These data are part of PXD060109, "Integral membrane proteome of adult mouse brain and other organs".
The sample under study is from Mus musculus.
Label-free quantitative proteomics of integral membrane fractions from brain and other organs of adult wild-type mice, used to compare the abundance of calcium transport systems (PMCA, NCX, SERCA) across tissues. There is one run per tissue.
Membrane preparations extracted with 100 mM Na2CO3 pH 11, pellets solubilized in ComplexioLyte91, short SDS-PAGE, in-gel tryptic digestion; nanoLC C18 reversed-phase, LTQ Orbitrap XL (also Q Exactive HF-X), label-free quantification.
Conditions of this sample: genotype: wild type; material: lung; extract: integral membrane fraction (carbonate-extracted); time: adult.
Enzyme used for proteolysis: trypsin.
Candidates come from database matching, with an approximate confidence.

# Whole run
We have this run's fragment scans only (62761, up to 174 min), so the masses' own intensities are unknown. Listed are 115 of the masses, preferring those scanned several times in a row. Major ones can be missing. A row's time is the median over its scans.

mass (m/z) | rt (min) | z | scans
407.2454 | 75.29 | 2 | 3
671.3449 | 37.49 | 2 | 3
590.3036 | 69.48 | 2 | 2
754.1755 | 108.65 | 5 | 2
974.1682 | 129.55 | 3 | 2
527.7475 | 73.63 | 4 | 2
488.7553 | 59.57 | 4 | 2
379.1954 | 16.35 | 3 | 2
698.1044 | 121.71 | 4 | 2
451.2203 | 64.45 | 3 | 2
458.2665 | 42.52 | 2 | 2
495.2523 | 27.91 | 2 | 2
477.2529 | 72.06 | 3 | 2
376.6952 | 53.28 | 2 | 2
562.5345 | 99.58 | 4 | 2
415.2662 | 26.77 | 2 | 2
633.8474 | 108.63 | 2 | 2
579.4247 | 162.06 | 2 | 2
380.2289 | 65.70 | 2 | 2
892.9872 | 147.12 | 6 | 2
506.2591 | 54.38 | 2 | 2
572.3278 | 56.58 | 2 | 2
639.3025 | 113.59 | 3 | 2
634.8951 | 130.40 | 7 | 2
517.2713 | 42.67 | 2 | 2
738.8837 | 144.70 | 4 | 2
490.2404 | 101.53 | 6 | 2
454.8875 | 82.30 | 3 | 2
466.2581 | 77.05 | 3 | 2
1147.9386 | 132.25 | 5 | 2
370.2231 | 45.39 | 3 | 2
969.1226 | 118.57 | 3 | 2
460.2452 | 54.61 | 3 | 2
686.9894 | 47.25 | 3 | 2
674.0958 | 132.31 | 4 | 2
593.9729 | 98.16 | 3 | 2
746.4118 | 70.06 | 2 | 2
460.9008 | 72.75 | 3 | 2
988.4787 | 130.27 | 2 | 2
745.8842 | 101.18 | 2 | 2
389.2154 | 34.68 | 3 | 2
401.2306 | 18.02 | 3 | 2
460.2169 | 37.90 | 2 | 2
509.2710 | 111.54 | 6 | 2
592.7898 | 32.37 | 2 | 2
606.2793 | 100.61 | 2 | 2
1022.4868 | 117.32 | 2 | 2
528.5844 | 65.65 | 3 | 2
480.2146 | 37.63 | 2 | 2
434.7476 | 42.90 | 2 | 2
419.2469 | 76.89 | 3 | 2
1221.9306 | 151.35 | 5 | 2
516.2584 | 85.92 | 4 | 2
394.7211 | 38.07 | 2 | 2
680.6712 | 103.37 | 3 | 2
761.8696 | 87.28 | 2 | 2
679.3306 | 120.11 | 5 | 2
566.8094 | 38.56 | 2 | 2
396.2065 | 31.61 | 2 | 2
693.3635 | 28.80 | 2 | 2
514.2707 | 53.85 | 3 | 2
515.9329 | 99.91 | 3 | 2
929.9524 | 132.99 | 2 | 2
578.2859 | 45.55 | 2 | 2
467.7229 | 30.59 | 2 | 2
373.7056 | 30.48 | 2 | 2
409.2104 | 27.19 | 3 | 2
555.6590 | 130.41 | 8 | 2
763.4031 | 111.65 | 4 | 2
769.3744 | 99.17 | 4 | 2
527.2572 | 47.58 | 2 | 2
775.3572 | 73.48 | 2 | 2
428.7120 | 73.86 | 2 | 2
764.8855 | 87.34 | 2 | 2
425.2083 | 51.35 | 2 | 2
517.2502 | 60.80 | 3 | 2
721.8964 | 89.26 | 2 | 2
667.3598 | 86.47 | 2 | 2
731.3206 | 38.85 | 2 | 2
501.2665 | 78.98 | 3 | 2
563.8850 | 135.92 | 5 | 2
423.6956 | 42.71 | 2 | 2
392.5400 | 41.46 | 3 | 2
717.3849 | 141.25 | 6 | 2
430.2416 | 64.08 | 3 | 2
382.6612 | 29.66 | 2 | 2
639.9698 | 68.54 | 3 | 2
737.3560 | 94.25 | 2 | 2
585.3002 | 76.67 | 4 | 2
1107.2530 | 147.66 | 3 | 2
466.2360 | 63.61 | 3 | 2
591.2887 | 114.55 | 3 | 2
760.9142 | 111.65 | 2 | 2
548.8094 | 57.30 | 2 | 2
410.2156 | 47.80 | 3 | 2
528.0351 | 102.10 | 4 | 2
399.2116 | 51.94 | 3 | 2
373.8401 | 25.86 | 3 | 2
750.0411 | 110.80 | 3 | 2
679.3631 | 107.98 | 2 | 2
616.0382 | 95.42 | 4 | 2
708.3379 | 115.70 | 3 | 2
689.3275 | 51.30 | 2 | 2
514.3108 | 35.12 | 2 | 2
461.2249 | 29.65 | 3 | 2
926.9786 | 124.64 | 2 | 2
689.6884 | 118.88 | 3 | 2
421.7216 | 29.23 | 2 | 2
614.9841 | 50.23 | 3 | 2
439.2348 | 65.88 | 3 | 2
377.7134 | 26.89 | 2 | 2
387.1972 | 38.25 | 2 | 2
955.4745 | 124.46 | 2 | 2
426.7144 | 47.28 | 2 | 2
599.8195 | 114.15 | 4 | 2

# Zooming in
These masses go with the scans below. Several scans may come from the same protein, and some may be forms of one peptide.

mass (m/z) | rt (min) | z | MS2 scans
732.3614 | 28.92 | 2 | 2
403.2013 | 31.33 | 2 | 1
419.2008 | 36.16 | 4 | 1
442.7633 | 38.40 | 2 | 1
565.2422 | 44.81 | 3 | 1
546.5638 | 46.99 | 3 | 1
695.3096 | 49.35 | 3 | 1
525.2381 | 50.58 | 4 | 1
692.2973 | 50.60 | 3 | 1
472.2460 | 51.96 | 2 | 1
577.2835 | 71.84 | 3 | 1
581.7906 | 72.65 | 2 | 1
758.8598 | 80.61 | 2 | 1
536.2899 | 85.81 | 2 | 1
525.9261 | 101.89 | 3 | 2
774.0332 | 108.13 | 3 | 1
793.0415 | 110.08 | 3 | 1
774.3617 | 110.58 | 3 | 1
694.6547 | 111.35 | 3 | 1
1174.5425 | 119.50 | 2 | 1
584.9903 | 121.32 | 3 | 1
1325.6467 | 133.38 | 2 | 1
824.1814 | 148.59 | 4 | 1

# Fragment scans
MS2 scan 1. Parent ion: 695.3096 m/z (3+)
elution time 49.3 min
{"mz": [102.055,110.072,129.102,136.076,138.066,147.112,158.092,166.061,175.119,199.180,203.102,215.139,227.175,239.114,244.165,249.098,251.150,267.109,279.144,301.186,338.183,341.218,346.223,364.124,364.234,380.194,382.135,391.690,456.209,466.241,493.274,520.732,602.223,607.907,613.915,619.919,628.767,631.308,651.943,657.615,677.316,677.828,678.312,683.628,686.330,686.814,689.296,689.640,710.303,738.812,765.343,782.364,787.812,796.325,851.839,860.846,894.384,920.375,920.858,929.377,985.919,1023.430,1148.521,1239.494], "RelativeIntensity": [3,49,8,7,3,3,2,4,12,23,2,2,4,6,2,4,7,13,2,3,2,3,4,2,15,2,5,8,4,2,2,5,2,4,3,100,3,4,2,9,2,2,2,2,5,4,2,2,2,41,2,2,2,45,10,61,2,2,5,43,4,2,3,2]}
Putative peptide: IIHEDGYSEEEC(+57.02)RQYR
Est. probability: 99%
Lower-ranked matches: none found
Protein: Guanine nucleotide-binding protein G(i) subunit alpha-2 (Gnai2, P08752)
Annotated peaks: 102.06 [imm(E)], 110.07 [imm(H)], 136.08 [imm(Y)], 158.09 [y1-NH3], 175.12 [y1], 199.18 [a2], 227.18 [b2], 239.11 [int HE-CO], 249.10 [int HE-H2O], 251.15 [int IH], 267.11 [int HE], 338.18 [y2], 346.22 [b3-H2O], 364.12 [int HED-H2O], 364.23 [b3], 380.19 [int IHE], 382.14 [int HED], 391.69 [y5^2+], 456.21 [y6^2+], 466.24 [y3], 493.27 [b4], 520.73 [y7^2+], 619.92 [y14^3+], 628.77 [y9^2+], 657.62 [y15^3+], 689.64 [parent-NH3^3+], 710.30 [y10^2+], 738.81 [y11^2+], 765.34 [y5-NH3], 782.36 [y5], 787.81 [y12-NH3^2+], 796.33 [y12^2+], 851.84 [y13-H2O^2+], 860.85 [y13^2+], 894.38 [y6-NH3], 920.38 [y14-H2O^2+], 920.86 [y14-NH3^2+], 929.38 [y14^2+], 985.92 [y15^2+], 1023.43 [y7-NH3], 1239.49 [y9-NH3]

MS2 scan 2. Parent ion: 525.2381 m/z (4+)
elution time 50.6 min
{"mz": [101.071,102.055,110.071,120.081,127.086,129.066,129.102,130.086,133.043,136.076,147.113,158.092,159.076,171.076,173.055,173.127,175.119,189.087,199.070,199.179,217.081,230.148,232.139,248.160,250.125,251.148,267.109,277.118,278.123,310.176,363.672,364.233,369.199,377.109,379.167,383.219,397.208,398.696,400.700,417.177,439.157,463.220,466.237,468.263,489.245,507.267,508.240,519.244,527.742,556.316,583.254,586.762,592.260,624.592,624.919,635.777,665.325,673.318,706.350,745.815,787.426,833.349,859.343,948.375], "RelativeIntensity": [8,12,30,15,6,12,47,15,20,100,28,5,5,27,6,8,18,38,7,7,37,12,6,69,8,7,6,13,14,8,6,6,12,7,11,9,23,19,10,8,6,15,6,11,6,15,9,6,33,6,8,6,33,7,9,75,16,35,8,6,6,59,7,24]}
Compared with scan 1, the neutral mass is about 14.02 Da heavier. Recurring here: scan 1's b3, y1 and y3. Shifted by that mass, divided by the ion's charge: scan 1's y5^2+ to 398.70, y6^2+ to 463.22, y7^2+ to 527.74, y9^2+ to 635.78, y11^2+ to 745.82.
Putative peptide: IIHEDGYSEEEC(+57.02)R(+14.02)QYR
Est. probability: 80%
Lower-ranked matches: IIHEDGYSEEE(+14.02)C(+57.02)RQYR (5%)
The fragments leave the site open.
Protein: Guanine nucleotide-binding protein G(i) subunit alpha-2 (Gnai2, P08752)
Annotated peaks, assuming the first: 101.07 [imm(Q)], 102.06 [imm(E)], 110.07 [imm(H)], 133.04 [imm(C(cam))], 136.08 [imm(Y)], 158.09 [y1-NH3], 175.12 [y1], 199.18 [a2], 364.23 [b3], 398.70 [y5^2+], 439.16 [int HEDG], 463.22 [y6^2+], 466.24 [y3], 527.74 [y7^2+], 583.25 [y8-H2O^2+], 592.26 [y8^2+], 624.59 [y14^3+], 635.78 [y9^2+], 665.33 [b6], 745.82 [y11^2+], 859.34 [y13-NH3^2+]

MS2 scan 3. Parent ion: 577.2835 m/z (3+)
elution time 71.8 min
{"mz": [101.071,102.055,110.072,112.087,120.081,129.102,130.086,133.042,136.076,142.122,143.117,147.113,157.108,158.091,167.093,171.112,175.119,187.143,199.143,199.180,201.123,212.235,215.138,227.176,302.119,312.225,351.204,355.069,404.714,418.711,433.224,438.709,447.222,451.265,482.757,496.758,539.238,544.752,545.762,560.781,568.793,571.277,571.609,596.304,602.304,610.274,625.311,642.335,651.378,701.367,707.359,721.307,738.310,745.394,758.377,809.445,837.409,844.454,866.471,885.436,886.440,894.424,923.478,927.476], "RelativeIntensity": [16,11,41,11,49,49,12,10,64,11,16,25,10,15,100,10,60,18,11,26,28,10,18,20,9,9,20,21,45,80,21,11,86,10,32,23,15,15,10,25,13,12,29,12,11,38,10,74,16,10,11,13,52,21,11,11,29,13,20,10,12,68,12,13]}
Putative peptide: RLWADH(+57.02)GVQAC(+57.02)FGR
Est. probability: 90%
Lower-ranked matches: none found
Protein: Guanine nucleotide-binding protein G(i) subunit alpha-2 (Gnai2, P08752)
Annotated peaks: 101.07 [imm(Q)], 110.07 [imm(H)], 112.09 [imm(R-NH3)], 120.08 [imm(F)], 133.04 [imm(C(cam))], 157.11 [y1-H2O], 158.09 [y1-NH3], 175.12 [y1], 418.71 [b6^2+], 438.71 [b7-NH3^2+], 447.22 [b7^2+], 496.76 [b8^2+], 539.24 [y4], 544.75 [y9^2+], 560.78 [b9^2+], 571.28 [parent-H2O^3+], 571.61 [parent-NH3^3+], 596.30 [b10^2+], 610.27 [y5], 625.31 [b5-NH3], 642.34 [b5], 721.31 [y6-NH3], 837.41 [y7], 894.42 [y8]

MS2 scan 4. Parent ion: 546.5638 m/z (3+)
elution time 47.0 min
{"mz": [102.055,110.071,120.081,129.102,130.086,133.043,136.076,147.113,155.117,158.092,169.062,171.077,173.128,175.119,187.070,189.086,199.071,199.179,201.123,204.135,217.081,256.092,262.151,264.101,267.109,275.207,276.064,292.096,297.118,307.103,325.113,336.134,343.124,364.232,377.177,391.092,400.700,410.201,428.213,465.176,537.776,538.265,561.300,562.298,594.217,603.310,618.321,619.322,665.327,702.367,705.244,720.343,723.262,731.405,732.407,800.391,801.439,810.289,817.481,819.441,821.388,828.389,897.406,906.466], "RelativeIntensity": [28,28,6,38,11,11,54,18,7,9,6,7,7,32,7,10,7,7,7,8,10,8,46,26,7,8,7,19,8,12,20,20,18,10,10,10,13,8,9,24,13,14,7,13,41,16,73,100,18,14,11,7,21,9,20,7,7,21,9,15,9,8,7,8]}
Putative peptide: no reliable match

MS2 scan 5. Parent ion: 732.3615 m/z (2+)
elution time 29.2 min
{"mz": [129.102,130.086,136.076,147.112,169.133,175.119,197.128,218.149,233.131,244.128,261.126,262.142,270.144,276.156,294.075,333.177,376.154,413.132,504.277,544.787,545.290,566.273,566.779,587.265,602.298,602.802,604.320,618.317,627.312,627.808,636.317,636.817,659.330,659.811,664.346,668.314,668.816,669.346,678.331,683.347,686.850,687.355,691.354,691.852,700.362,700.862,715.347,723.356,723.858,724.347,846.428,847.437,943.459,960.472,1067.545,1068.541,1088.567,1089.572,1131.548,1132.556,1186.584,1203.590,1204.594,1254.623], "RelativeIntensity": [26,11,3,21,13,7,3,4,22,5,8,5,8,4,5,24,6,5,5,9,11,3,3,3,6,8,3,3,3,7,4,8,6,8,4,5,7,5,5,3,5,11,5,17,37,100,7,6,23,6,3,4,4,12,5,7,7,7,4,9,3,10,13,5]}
Putative peptide: M(+15.99)IDKNLREDGEK
Est. probability: 99%
Lower-ranked matches: none found
Protein: Guanine nucleotide-binding protein G(i) subunit alpha-2 (Gnai2, P08752)
Annotated peaks: 129.10 [y1-H2O], 130.09 [y1-NH3], 147.11 [y1], 197.13 [b2-CH4SO], 233.13 [a2], 261.13 [b2], 276.16 [y2], 333.18 [y3], 376.15 [b3], 544.79 [y9^2+], 545.29 [y9^2+ isotope], 566.27 [b9^2+], 566.78 [b9^2+ isotope], 602.30 [y10^2+], 602.80 [y10^2+ isotope], 700.36 [parent-CH4SO^2+], 715.35 [y6-H2O], 723.36 [parent-H2O^2+], 723.86 [parent-NH3^2+], 846.43 [y7], 847.44 [y7 isotope], 943.46 [y8-NH3], 960.47 [y8], 1067.55 [b9-CH4SO], 1068.54 [b9-CH4SO isotope], 1088.57 [y9], 1089.57 [y9 isotope], 1131.55 [b9], 1186.58 [y10-NH3], 1203.59 [y10], 1204.59 [y10 isotope]

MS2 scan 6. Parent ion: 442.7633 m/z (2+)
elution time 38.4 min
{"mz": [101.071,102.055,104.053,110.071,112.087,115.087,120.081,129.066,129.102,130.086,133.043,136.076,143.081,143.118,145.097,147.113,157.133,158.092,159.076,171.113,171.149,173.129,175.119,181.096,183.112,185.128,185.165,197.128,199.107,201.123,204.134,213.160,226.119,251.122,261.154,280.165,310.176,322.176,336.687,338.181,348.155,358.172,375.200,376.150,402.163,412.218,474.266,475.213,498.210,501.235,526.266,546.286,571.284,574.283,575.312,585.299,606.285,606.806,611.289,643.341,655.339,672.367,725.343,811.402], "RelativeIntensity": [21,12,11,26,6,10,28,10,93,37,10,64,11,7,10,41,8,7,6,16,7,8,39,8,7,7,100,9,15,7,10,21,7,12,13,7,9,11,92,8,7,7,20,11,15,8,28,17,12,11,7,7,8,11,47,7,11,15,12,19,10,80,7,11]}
Putative peptide: VIPTVNNK
Est. probability: 99%
Lower-ranked matches: none found
Protein: InaD-like protein (Patj, Q63ZW7)
Annotated peaks: 129.10 [y1-H2O], 130.09 [y1-NH3], 147.11 [y1], 171.11 [int PT-CO], 173.13 [int TV-CO], 181.10 [int PT-H2O], 183.11 [int TV-H2O], 185.17 [a2], 199.11 [int PT], 201.12 [int TV], 213.16 [b2], 261.15 [y2], 336.69 [y6^2+], 358.17 [y3-NH3], 375.20 [y3], 412.22 [int PTVN], 474.27 [y4], 575.31 [y5], 655.34 [y6-NH3], 672.37 [y6]

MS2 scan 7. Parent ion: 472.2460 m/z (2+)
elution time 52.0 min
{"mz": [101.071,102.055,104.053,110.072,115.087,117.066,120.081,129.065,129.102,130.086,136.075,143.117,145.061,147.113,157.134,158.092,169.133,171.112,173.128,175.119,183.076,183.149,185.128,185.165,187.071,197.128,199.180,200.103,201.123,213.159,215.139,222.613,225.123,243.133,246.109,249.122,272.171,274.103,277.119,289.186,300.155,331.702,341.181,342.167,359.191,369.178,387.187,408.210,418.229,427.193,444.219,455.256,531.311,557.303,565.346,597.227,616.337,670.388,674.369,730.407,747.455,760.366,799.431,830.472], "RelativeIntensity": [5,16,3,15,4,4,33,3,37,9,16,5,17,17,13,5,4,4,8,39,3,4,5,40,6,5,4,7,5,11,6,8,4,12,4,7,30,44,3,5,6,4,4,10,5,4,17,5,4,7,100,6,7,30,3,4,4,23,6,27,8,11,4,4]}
Putative peptide: SGELLPGDR
Est. probability: 99%
Lower-ranked matches: none found
Protein: InaD-like protein (Patj, Q63ZW7)
Annotated peaks: 102.06 [imm(E)], 117.07 [a2], 145.06 [b2], 158.09 [y1-NH3], 175.12 [y1], 222.61 [y4^2+], 246.11 [a3], 274.10 [b3], 300.16 [int GEL], 359.19 [a4], 369.18 [b4-H2O], 387.19 [b4], 427.19 [y4-NH3], 444.22 [y4], 557.30 [y5], 670.39 [y6], 799.43 [y7]

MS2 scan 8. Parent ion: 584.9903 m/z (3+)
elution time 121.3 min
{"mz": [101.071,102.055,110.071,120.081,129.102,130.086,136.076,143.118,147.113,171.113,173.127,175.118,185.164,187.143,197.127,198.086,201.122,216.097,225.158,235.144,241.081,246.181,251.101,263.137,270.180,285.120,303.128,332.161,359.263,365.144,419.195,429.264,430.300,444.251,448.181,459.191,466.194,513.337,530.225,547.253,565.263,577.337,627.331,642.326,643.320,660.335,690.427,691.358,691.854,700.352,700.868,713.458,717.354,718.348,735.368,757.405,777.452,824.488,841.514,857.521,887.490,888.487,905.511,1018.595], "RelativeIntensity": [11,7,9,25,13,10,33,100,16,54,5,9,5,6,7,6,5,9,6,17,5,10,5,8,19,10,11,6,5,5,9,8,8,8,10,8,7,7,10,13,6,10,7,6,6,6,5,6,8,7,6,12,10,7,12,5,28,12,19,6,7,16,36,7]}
Putative peptide: AVVYSNTIQSIM(+15.99)AIVK
Est. probability: 99%
Lower-ranked matches: none found
Protein: Guanine nucleotide-binding protein G(i) subunit alpha-2 (Gnai2, P08752)
Annotated peaks: 101.07 [imm(Q)], 129.10 [y1-H2O], 130.09 [y1-NH3], 136.08 [imm(Y)], 143.12 [a2], 147.11 [y1], 171.11 [b2], 173.13 [int SI-CO], 198.09 [int NT-H2O], 201.12 [int SI], 216.10 [int NT], 235.14 [int VY-CO], 246.18 [y2], 251.10 [int YS], 263.14 [int VY], 270.18 [b3], 285.12 [int SNT-H2O], 303.13 [int SNT], 332.16 [int IM(+15.99)A], 359.26 [y3], 365.14 [int YSN], 419.20 [int SIM(+15.99)A], 430.30 [y4], 444.25 [y8-H2O^2+], 466.19 [int YSNT], 513.34 [y5-CH4SO], 577.34 [y5], 690.43 [y6], 713.46 [y7-CH4SO], 717.35 [b7-H2O], 735.37 [b7], 777.45 [y7], 841.51 [y8-CH4SO], 888.49 [y8-NH3], 905.51 [y8], 1018.60 [y9]

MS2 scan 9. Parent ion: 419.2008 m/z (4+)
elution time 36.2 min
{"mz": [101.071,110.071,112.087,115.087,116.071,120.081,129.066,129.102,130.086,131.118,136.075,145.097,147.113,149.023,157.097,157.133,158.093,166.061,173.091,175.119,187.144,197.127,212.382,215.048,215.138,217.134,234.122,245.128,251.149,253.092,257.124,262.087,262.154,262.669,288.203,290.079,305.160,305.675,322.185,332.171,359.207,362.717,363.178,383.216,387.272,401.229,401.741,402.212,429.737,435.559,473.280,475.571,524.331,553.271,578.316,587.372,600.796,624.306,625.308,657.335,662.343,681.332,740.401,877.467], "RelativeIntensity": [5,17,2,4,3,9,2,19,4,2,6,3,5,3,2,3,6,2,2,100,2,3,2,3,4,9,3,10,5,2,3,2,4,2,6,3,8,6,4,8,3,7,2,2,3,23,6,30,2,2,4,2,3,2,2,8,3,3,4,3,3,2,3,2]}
Putative peptide: no peptide assigned

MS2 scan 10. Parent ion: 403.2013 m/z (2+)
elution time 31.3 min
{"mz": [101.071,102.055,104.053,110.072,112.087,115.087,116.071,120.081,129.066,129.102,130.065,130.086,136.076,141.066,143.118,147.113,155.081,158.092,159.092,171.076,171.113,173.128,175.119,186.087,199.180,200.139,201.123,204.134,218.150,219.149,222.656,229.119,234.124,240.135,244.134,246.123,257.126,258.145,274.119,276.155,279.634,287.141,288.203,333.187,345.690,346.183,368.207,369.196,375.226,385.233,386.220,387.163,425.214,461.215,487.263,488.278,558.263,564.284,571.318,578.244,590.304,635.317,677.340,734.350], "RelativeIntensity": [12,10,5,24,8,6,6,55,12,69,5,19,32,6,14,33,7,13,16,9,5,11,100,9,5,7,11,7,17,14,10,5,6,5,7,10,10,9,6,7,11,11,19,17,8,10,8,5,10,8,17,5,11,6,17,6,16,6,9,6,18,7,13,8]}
Putative peptide: AGSWAASR
Est. probability: 98%
Lower-ranked matches: none found
Protein: InaD-like protein (Patj, Q63ZW7)
Annotated peaks: 101.07 [a2], 112.09 [imm(R-NH3)], 129.07 [b2], 158.09 [y1-NH3], 159.09 [imm(W)], 175.12 [y1], 287.14 [y5-NH3^2+], 333.19 [y3], 386.22 [y4-H2O], 590.30 [y5], 677.34 [y6], 734.35 [y7]

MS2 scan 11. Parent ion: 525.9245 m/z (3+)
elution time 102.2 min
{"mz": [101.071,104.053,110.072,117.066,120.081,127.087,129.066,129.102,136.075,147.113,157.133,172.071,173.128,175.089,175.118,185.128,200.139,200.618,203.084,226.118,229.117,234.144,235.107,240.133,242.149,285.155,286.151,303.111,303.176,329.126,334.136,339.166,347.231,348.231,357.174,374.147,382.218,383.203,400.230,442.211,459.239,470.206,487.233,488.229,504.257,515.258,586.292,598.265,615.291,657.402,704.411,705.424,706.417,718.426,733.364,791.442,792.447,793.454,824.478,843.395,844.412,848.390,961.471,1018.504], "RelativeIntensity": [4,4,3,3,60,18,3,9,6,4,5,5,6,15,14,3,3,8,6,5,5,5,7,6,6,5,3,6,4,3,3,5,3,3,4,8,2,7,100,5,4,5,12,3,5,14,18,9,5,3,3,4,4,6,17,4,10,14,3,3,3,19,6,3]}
Putative peptide: AMGNLQIDFADPQR
Est. probability: 99%
Lower-ranked matches: none found
Protein: Guanine nucleotide-binding protein G(i) subunit alpha-2 (Gnai2, P08752)
Annotated peaks: 101.07 [imm(Q)], 104.05 [imm(M)], 120.08 [imm(F)], 172.07 [int GN], 175.09 [a2], 175.12 [y1], 200.62 [y3^2+], 203.08 [b2], 226.12 [int PQ], 229.12 [int ID], 242.15 [int LQ], 285.16 [int GNL], 286.15 [y2-NH3], 303.11 [int MGN], 303.18 [y2], 357.17 [int QID], 374.15 [b4], 382.22 [y3-H2O], 383.20 [y3-NH3], 400.23 [y3], 459.24 [a5], 470.21 [b5-NH3], 487.23 [b5], 515.26 [y4], 586.29 [y5], 598.27 [b6-NH3], 615.29 [b6], 733.36 [y6], 843.40 [b8], 848.39 [y7], 961.47 [y8]

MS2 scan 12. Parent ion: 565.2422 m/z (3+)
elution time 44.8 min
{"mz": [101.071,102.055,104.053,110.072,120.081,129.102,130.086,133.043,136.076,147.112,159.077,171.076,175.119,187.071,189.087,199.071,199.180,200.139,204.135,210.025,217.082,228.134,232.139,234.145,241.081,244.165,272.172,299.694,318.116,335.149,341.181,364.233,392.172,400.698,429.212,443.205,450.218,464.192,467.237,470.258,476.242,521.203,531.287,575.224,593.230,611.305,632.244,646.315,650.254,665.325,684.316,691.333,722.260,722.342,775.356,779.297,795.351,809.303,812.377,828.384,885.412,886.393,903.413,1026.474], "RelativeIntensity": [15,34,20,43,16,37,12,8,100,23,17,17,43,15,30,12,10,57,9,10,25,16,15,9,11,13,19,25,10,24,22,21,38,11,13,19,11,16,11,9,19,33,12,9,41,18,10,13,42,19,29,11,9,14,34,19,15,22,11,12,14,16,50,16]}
Putative peptide: IIHED(+57.02)GYSEEEC(+57.02)R
Est. probability: 30%
Lower-ranked matches: IIHE(+57.02)DGYSEEEC(+57.02)R (20%); IIH(+57.02)EDGYSEEEC(+57.02)R (15%)
The fragments leave the site open.
Protein: Guanine nucleotide-binding protein G(i) subunit alpha-2 (Gnai2, P08752), if the peptide is right
Annotated peaks, assuming the first: 102.06 [imm(E)], 110.07 [imm(H)], 133.04 [imm(C(cam))], 136.08 [imm(Y)], 175.12 [y1], 199.18 [a2], 335.15 [y2], 364.23 [b3], 443.21 [b7^2+], 464.19 [y3], 575.22 [y4-H2O], 593.23 [y4], 665.33 [b5], 722.34 [b6], 809.30 [y6], 885.41 [b7]

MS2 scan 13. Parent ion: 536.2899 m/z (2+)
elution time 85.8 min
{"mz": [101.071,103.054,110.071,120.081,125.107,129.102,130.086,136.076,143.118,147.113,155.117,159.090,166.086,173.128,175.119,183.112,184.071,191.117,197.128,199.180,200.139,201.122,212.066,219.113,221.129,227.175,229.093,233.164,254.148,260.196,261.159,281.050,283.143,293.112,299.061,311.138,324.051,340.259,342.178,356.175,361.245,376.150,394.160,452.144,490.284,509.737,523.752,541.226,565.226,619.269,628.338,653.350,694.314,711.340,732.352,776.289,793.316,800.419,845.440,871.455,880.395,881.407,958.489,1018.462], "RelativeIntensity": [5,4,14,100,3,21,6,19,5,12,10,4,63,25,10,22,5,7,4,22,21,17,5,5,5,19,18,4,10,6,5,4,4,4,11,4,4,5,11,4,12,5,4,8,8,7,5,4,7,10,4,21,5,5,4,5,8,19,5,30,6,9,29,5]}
Putative peptide: LSAFYETLK
Est. probability: 99%
Lower-ranked matches: none found
Protein: InaD-like protein (Patj, Q63ZW7)
Annotated peaks: 120.08 [imm(F)], 129.10 [y1-H2O], 130.09 [y1-NH3], 136.08 [imm(Y)], 147.11 [y1], 173.13 [a2], 183.11 [b2-H2O], 191.12 [int AF-CO], 201.12 [b2], 219.11 [int AF], 254.15 [b3-H2O], 260.20 [y2], 283.14 [int FY-CO], 293.11 [int YE], 311.14 [int FY], 361.25 [y3], 376.15 [int YET-H2O], 394.16 [int YET], 490.28 [y4], 541.23 [int FYET], 653.35 [y5], 711.34 [b6], 800.42 [y6], 871.46 [y7], 958.49 [y8]

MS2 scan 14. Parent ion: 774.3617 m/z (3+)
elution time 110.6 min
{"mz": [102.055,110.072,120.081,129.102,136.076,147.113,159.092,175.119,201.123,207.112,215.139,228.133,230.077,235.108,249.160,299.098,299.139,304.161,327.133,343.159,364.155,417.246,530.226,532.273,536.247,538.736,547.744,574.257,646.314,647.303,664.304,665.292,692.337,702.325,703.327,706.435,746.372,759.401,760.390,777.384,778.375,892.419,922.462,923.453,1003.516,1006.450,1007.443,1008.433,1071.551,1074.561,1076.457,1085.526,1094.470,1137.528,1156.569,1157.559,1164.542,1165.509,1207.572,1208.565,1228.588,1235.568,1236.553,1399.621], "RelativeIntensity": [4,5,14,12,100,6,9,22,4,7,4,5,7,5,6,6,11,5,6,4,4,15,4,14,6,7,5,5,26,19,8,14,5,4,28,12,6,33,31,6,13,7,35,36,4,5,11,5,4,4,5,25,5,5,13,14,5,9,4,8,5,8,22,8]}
Putative peptide: SREYQ(+0.98)LNDSAAYYLNDLER
Est. probability: 75%
Lower-ranked matches: SREYQLN(+0.98)DSAAYYLNDLER (25%)
The fragments leave the site open.
Protein: Guanine nucleotide-binding protein G(i) subunit alpha-2 (Gnai2, P08752)
Annotated peaks, assuming the first: 102.06 [imm(E)], 136.08 [imm(Y)], 175.12 [y1], 207.11 [int AY-CO], 228.13 [int LN], 230.08 [int ND], 235.11 [int AY], 299.14 [int YY-CO], 304.16 [y2], 327.13 [int YY], 343.16 [int LND], 417.25 [y3], 532.27 [y4], 536.25 [b4], 538.74 [b9-H2O^2+], 547.74 [b9^2+], 574.26 [b10-H2O^2+], 646.31 [y5], 665.29 [b5], 759.40 [y6], 778.38 [b6], 892.42 [b7], 922.46 [y7], 1007.44 [b8], 1076.46 [b9-H2O], 1085.53 [y8], 1094.47 [b9], 1156.57 [y9], 1165.51 [b10], 1236.55 [b11], 1399.62 [b12]

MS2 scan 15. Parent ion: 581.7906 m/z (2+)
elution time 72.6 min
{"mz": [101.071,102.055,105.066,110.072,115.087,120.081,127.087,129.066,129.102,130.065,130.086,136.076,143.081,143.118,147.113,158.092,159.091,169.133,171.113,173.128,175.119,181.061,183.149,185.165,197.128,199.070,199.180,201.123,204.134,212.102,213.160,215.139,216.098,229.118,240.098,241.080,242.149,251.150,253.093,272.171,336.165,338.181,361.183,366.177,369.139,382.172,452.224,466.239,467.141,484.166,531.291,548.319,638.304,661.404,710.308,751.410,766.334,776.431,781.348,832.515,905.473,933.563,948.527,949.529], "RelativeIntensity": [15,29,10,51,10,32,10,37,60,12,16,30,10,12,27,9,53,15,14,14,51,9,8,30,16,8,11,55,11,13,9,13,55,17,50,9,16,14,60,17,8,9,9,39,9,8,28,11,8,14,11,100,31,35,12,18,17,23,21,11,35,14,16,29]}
Putative peptide: EQEDLPLYR
Est. probability: 99%
Lower-ranked matches: none found
Protein: InaD-like protein (Patj, Q63ZW7)
Annotated peaks: 101.07 [imm(Q)], 102.06 [a1], 136.08 [imm(Y)], 158.09 [y1-NH3], 175.12 [y1], 240.10 [b2-H2O], 241.08 [b2-NH3], 338.18 [y2], 369.14 [b3-H2O], 484.17 [b4-H2O], 531.29 [y4-NH3], 548.32 [y4], 661.40 [y5], 776.43 [y6], 905.47 [y7]

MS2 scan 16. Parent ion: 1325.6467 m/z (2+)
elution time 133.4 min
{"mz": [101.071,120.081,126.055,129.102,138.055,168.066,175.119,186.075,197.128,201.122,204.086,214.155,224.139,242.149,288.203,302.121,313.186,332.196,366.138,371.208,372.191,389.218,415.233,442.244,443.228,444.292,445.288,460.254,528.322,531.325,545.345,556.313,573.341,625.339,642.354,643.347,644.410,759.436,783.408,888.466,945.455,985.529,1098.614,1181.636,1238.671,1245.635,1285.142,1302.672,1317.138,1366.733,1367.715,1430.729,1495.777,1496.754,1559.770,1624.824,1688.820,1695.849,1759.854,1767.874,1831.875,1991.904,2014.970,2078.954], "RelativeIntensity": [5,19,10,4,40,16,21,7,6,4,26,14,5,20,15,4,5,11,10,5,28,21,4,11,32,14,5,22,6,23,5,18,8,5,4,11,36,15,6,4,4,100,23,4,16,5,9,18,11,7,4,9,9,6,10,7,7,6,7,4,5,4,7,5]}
Putative peptide: QLFALSC(+57.02)AAEEQGM(+15.99)LPEDLSGVIR
Est. probability: 99%
Lower-ranked matches: none found
Protein: Guanine nucleotide-binding protein G(i) subunit alpha-2 (Gnai2, P08752)
Annotated peaks: 101.07 [a1], 120.08 [imm(F)], 175.12 [y1], 201.12 [int LS], 214.16 [a2], 224.14 [b2-H2O], 242.15 [b2], 288.20 [y2], 332.20 [int LFA], 371.21 [b3-H2O], 372.19 [b3-NH3], 389.22 [b3], 442.24 [b4-H2O], 443.23 [b4-NH3], 444.29 [y4], 460.25 [b4], 531.33 [y5], 545.35 [a5], 556.31 [b5-NH3], 573.34 [b5], 642.35 [b6-H2O], 643.35 [b6-NH3], 644.41 [y6], 759.44 [y7], 945.46 [b9-NH3], 985.53 [y9], 1098.61 [y10], 1238.67 [y12-CH4SO], 1302.67 [y12], 1317.14 [parent-NH3^2+], 1366.73 [y13-CH4SO], 1430.73 [y13], 1495.78 [y14-CH4SO], 1559.77 [y14], 1624.82 [y15-CH4SO], 1688.82 [y15], 1695.85 [y16-CH4SO], 1759.85 [y16]

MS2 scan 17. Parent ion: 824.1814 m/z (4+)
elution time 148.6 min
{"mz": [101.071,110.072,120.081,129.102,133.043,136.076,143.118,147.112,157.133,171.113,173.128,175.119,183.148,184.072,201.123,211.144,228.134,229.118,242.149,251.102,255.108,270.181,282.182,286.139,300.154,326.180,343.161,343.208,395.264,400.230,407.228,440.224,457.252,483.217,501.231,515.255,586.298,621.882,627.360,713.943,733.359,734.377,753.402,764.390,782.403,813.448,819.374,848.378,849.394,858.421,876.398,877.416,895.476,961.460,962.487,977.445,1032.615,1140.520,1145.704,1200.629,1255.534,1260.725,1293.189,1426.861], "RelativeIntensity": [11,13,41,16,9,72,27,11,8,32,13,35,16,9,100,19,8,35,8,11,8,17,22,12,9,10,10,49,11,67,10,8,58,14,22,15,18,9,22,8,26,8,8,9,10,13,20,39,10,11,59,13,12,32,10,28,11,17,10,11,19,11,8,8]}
Relative to scan 11, this peptide measures about 1717.94 Da heavier. Recurring here: scan 11's y1, y3, y4, y5, y6, y7 and y8.
Putative peptide: AVVYSNTIQSIMAIVKAMGNLQIDFADPQR
Est. probability: 90%
Lower-ranked matches: none found
Protein: Guanine nucleotide-binding protein G(i) subunit alpha-2 (Gnai2, P08752)
Annotated peaks: 101.07 [imm(Q)], 120.08 [imm(F)], 136.08 [imm(Y)], 143.12 [a2], 171.11 [b2], 175.12 [y1], 270.18 [b3], 400.23 [y3], 515.26 [y4], 586.30 [y5], 733.36 [y6], 848.38 [y7], 961.46 [y8]

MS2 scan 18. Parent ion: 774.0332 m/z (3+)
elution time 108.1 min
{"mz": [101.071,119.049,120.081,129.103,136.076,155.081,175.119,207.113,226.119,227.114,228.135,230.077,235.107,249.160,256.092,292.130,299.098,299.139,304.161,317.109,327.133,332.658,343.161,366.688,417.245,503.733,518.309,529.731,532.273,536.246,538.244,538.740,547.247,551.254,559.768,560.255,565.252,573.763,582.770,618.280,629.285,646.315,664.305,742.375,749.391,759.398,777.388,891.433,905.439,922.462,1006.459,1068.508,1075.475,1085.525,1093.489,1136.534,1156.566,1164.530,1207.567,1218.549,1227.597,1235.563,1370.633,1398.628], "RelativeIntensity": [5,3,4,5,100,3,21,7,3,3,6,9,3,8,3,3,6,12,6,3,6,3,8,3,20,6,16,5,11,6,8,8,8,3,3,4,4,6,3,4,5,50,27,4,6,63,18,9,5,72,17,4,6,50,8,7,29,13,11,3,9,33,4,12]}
Putative peptide: SREYQLNDSAAYYLNDLER
Est. probability: 99%
Lower-ranked matches: none found
Protein: Guanine nucleotide-binding protein G(i) subunit alpha-2 (Gnai2, P08752)
Annotated peaks: 101.07 [imm(Q)], 136.08 [imm(Y)], 175.12 [y1], 207.11 [int AY-CO], 227.11 [b2-NH3], 228.14 [int LN], 230.08 [int ND], 235.11 [int AY], 292.13 [int YQ], 299.10 [int NDS-H2O], 299.14 [int YY-CO], 304.16 [y2], 317.11 [int NDS], 327.13 [int YY], 332.66 [b5^2+], 343.16 [int LND], 417.25 [y3], 503.73 [b8^2+], 532.27 [y4], 536.25 [b4], 538.24 [b9-H2O^2+], 538.74 [b9-NH3^2+], 547.25 [b9^2+], 573.76 [b10-H2O^2+], 582.77 [b10^2+], 618.28 [b11^2+], 629.29 [y5-NH3], 646.32 [y5], 664.31 [b5], 742.38 [y6-NH3], 749.39 [a6], 759.40 [y6], 777.39 [b6], 891.43 [b7], 905.44 [y7-NH3], 922.46 [y7], 1006.46 [b8], 1068.51 [y8-NH3], 1075.48 [b9-H2O], 1085.53 [y8], 1093.49 [b9], 1136.53 [a10], 1156.57 [y9], 1164.53 [b10], 1207.57 [a11], 1227.60 [y10], 1235.56 [b11], 1370.63 [a12], 1398.63 [b12]

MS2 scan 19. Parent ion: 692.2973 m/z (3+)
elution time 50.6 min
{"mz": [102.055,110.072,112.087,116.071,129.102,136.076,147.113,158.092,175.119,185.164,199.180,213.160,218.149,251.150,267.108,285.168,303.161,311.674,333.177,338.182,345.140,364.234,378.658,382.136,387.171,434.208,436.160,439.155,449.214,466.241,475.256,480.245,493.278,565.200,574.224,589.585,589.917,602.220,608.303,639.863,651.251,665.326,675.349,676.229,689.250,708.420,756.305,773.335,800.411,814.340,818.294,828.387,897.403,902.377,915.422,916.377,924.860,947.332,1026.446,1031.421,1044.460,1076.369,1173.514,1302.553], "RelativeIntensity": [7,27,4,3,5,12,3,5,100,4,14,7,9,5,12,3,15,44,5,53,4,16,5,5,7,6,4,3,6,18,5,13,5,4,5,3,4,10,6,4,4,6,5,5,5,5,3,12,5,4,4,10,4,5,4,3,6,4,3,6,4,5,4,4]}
Compared with scan 1, the neutral mass is about 9.04 Da lighter. Shared peaks include that scan's b3, b4, y1, y2 and y3. Shifted by that mass, divided by the ion's charge: that scan's y5 to 773.34, y5^2+ to 387.17, y14^2+ to 924.86.
Putative peptide: IIHEDGYSEEEC(+47.98)RQYR
Est. probability: 85%
Lower-ranked matches: none found
Protein: Guanine nucleotide-binding protein G(i) subunit alpha-2 (Gnai2, P08752)
Annotated peaks: 102.06 [imm(E)], 110.07 [imm(H)], 112.09 [imm(R-NH3)], 136.08 [imm(Y)], 158.09 [y1-NH3], 175.12 [y1], 199.18 [a2], 251.15 [int IH], 267.11 [int HE], 285.17 [int RQ], 303.16 [y4-NH3^2+], 311.67 [y4^2+], 338.18 [y2], 364.23 [b3], 378.66 [y5-NH3^2+], 382.14 [int HED], 387.17 [y5^2+], 436.16 [int C(+47.98)RQ], 439.16 [int HEDG], 449.21 [y3-NH3], 466.24 [y3], 493.28 [b4], 565.20 [int EC(+47.98)RQ], 608.30 [b5], 665.33 [b6], 756.31 [y5-NH3], 773.34 [y5], 828.39 [b7], 897.40 [b8-H2O], 902.38 [y6], 915.42 [b8], 924.86 [y14^2+], 1026.45 [b9-H2O], 1031.42 [y7], 1044.46 [b9], 1173.51 [b10], 1302.55 [b11]

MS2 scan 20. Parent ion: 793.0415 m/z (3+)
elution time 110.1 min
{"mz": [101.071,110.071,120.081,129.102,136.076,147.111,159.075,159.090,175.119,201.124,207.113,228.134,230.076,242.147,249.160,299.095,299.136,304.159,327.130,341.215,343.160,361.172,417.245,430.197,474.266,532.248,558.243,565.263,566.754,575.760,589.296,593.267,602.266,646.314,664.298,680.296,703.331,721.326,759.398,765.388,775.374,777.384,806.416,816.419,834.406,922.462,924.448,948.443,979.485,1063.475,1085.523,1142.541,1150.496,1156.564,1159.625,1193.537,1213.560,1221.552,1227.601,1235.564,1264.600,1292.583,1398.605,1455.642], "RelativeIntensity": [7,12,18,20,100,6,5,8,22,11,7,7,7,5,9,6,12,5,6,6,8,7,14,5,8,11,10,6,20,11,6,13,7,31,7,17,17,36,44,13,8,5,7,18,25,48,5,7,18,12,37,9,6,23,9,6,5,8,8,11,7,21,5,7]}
Putative peptide: (+57.02)-SREYQLNDSAAYYLNDLER
Est. probability: 45%
Lower-ranked matches: SRE(+57.02)YQLNDSAAYYLNDLER (25%)
The fragments leave the site open.
Protein: Guanine nucleotide-binding protein G(i) subunit alpha-2 (Gnai2, P08752), if the peptide is right
Annotated peaks, assuming the first: 101.07 [imm(Q)], 136.08 [imm(Y)], 159.08 [int SA], 175.12 [y1], 228.13 [int LN], 230.08 [int ND], 242.15 [int QL], 304.16 [y2], 343.16 [int LND], 361.17 [b5^2+], 417.25 [y3], 430.20 [b3], 532.25 [b8^2+], 566.75 [b9-H2O^2+], 575.76 [b9^2+], 593.27 [b4], 602.27 [b10-H2O^2+], 646.31 [y5], 721.33 [b5], 759.40 [y6], 806.42 [a6], 834.41 [b6], 922.46 [y7], 948.44 [b7], 1063.48 [b8], 1085.52 [y8], 1150.50 [b9], 1156.56 [y9], 1221.55 [b10], 1227.60 [y10], 1292.58 [b11], 1455.64 [b12]

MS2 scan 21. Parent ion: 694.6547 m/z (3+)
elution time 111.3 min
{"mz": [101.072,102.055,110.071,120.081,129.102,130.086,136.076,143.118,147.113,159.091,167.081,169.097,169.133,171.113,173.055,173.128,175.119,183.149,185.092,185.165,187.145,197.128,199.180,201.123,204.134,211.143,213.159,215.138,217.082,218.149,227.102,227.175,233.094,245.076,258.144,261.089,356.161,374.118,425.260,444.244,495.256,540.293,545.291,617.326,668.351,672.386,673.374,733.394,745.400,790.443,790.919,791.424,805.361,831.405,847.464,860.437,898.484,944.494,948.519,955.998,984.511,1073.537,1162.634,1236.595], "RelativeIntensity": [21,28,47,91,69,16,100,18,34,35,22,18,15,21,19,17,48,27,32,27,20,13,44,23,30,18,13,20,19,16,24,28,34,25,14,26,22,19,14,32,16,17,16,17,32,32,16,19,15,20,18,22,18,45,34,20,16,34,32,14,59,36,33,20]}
Putative peptide: EMLVDEEYELYQDHLR
Est. probability: 99%
Lower-ranked matches: none found
Protein: InaD-like protein (Patj, Q63ZW7)
Annotated peaks: 101.07 [imm(Q)], 102.06 [a1], 110.07 [imm(H)], 136.08 [imm(Y)], 175.12 [y1], 233.09 [a2], 261.09 [b2], 356.16 [b3-H2O], 374.12 [int DEE], 425.26 [y3], 540.29 [y4], 668.35 [y5], 805.36 [y12^2+], 831.41 [y6], 944.49 [y7], 1073.54 [y8], 1236.60 [y9]

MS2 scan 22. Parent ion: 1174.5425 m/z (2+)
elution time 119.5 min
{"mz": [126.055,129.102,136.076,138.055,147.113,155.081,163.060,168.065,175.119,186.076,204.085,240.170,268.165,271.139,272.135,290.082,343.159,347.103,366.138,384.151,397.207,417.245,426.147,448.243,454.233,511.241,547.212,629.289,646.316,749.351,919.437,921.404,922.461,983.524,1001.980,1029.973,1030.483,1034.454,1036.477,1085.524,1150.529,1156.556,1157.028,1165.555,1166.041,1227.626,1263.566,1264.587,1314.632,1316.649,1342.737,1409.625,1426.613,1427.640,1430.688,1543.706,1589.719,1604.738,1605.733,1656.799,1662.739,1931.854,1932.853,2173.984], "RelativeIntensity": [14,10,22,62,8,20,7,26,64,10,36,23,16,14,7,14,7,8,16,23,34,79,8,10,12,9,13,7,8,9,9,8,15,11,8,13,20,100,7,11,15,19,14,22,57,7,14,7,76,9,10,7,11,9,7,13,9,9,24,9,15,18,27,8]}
Compared with scan 18, the neutral mass is about 27.99 Da heavier. The peaks in common include scan 18's y1, y3, y5, y7, y8 and y9. Shifted by that mass: that scan's b7 to 919.44, b8 to 1034.45, b11 to 1263.57, b12 to 1426.61.
Putative peptide: (+27.99)-SREYQLNDSAAYYLNDLER
Est. probability: 85%
Lower-ranked matches: none found
Protein: Guanine nucleotide-binding protein G(i) subunit alpha-2 (Gnai2, P08752)
Annotated peaks: 136.08 [imm(Y)], 175.12 [y1], 272.14 [b2], 343.16 [int LND], 384.15 [b3-NH3], 417.25 [y3], 547.21 [b4-NH3], 629.29 [y5-NH3], 646.32 [y5], 919.44 [b7], 922.46 [y7], 1029.97 [y17-H2O^2+], 1030.48 [y17-H2O^2+ isotope], 1034.45 [b8], 1085.52 [y8], 1156.56 [y9], 1165.56 [parent-H2O^2+], 1166.04 [parent-NH3^2+], 1263.57 [b11], 1314.63 [y11], 1426.61 [b12], 1543.71 [y13], 1656.80 [y14], 1931.85 [b16], 1932.85 [b16 isotope], 2173.98 [b18]

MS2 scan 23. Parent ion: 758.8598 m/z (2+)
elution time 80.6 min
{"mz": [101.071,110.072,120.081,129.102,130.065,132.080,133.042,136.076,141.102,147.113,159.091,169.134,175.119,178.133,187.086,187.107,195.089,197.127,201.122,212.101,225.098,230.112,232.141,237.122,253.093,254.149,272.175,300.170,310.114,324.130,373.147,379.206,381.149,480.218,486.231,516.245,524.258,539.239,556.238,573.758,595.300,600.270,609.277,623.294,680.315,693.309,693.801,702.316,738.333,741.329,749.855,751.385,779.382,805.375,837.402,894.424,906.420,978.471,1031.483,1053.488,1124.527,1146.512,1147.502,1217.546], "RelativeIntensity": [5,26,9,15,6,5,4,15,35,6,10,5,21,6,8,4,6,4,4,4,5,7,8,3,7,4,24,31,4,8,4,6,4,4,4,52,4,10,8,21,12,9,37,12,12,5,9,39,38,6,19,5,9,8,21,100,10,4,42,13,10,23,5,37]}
Compared with scan 3, this peptide measures about 213.12 Da lighter. The peaks in common include that scan's y1, y4, y7 and y8.
Putative peptide: LWADHGVQAC(+57.02)FGR
Est. probability: 99%
Lower-ranked matches: none found
Protein: Guanine nucleotide-binding protein G(i) subunit alpha-2 (Gnai2, P08752)
Annotated peaks: 101.07 [imm(Q)], 110.07 [imm(H)], 120.08 [imm(F)], 133.04 [imm(C(cam))], 159.09 [imm(W)], 175.12 [y1], 195.09 [int HG], 225.10 [int DH-CO], 232.14 [y2], 253.09 [int DH], 272.18 [a2], 300.17 [b2], 310.11 [int DHG], 324.13 [int ADH], 373.15 [int WAD], 379.21 [y3], 381.15 [int ADHG], 486.23 [b4], 516.25 [y9^2+], 539.24 [y4], 573.76 [y10^2+], 595.30 [a5], 600.27 [y11-H2O^2+], 609.28 [y11^2+], 623.29 [b5], 680.32 [b6], 693.31 [y12-H2O^2+], 693.80 [y12-NH3^2+], 702.32 [y12^2+], 738.33 [y6], 749.86 [parent-H2O^2+], 751.39 [a7], 779.38 [b7], 837.40 [y7], 894.42 [y8], 978.47 [b9], 1031.48 [y9], 1146.51 [y10], 1217.55 [y11]

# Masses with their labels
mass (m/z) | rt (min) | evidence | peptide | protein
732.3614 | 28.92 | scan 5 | M(+15.99)IDKNLREDGEK | Gnai2
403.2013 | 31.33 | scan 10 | AGSWAASR | Patj
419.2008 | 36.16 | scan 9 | not assigned | -
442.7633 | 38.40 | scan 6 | VIPTVNNK | Patj
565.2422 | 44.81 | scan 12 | IIHED(+57.02)GYSEEEC(+57.02)R (only a guess) | Gnai2, if the peptide is right
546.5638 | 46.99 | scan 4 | not assigned | -
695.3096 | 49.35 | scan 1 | IIHEDGYSEEEC(+57.02)RQYR | Gnai2
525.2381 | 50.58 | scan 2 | IIHEDGYSEEEC(+57.02)R(+14.02)QYR (site uncertain) | Gnai2
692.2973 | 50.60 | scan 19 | IIHEDGYSEEEC(+47.98)RQYR | Gnai2
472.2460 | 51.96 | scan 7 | SGELLPGDR | Patj
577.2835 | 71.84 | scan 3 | RLWADH(+57.02)GVQAC(+57.02)FGR | Gnai2
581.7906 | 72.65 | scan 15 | EQEDLPLYR | Patj
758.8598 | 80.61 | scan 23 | LWADHGVQAC(+57.02)FGR | Gnai2
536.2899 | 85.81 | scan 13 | LSAFYETLK | Patj
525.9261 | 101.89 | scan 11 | AMGNLQIDFADPQR | Gnai2
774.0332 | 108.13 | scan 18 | SREYQLNDSAAYYLNDLER | Gnai2
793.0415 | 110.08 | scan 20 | (+57.02)-SREYQLNDSAAYYLNDLER (only a guess) | Gnai2, if the peptide is right
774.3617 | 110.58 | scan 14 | SREYQ(+0.98)LNDSAAYYLNDLER (site uncertain) | Gnai2
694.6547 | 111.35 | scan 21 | EMLVDEEYELYQDHLR | Patj
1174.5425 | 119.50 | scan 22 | (+27.99)-SREYQLNDSAAYYLNDLER | Gnai2
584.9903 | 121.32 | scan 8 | AVVYSNTIQSIM(+15.99)AIVK | Gnai2
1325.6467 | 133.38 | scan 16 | QLFALSC(+57.02)AAEEQGM(+15.99)LPEDLSGVIR | Gnai2
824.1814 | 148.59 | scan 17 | AVVYSNTIQSIMAIVKAMGNLQIDFADPQR | Gnai2

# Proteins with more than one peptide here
- Scans 1, 2, 3, 5, 8, 11, 14, 16, 17, 18, 19, 22 and 23: 9 peptides of Guanine nucleotide-binding protein G(i) subunit alpha-2 (Gnai2, P08752). These scans cover residues 18-29, 55-100 and 106-162 of its 355 residues. Scans 12 and 20 may belong here too.
- Scans 6, 7, 10, 13, 15 and 21: 6 peptides of InaD-like protein (Patj, Q63ZW7). These scans cover residues 35-43, 730-738, 869-884, 1016-1024, 1171-1178 and 1651-1658 of its 1834 residues.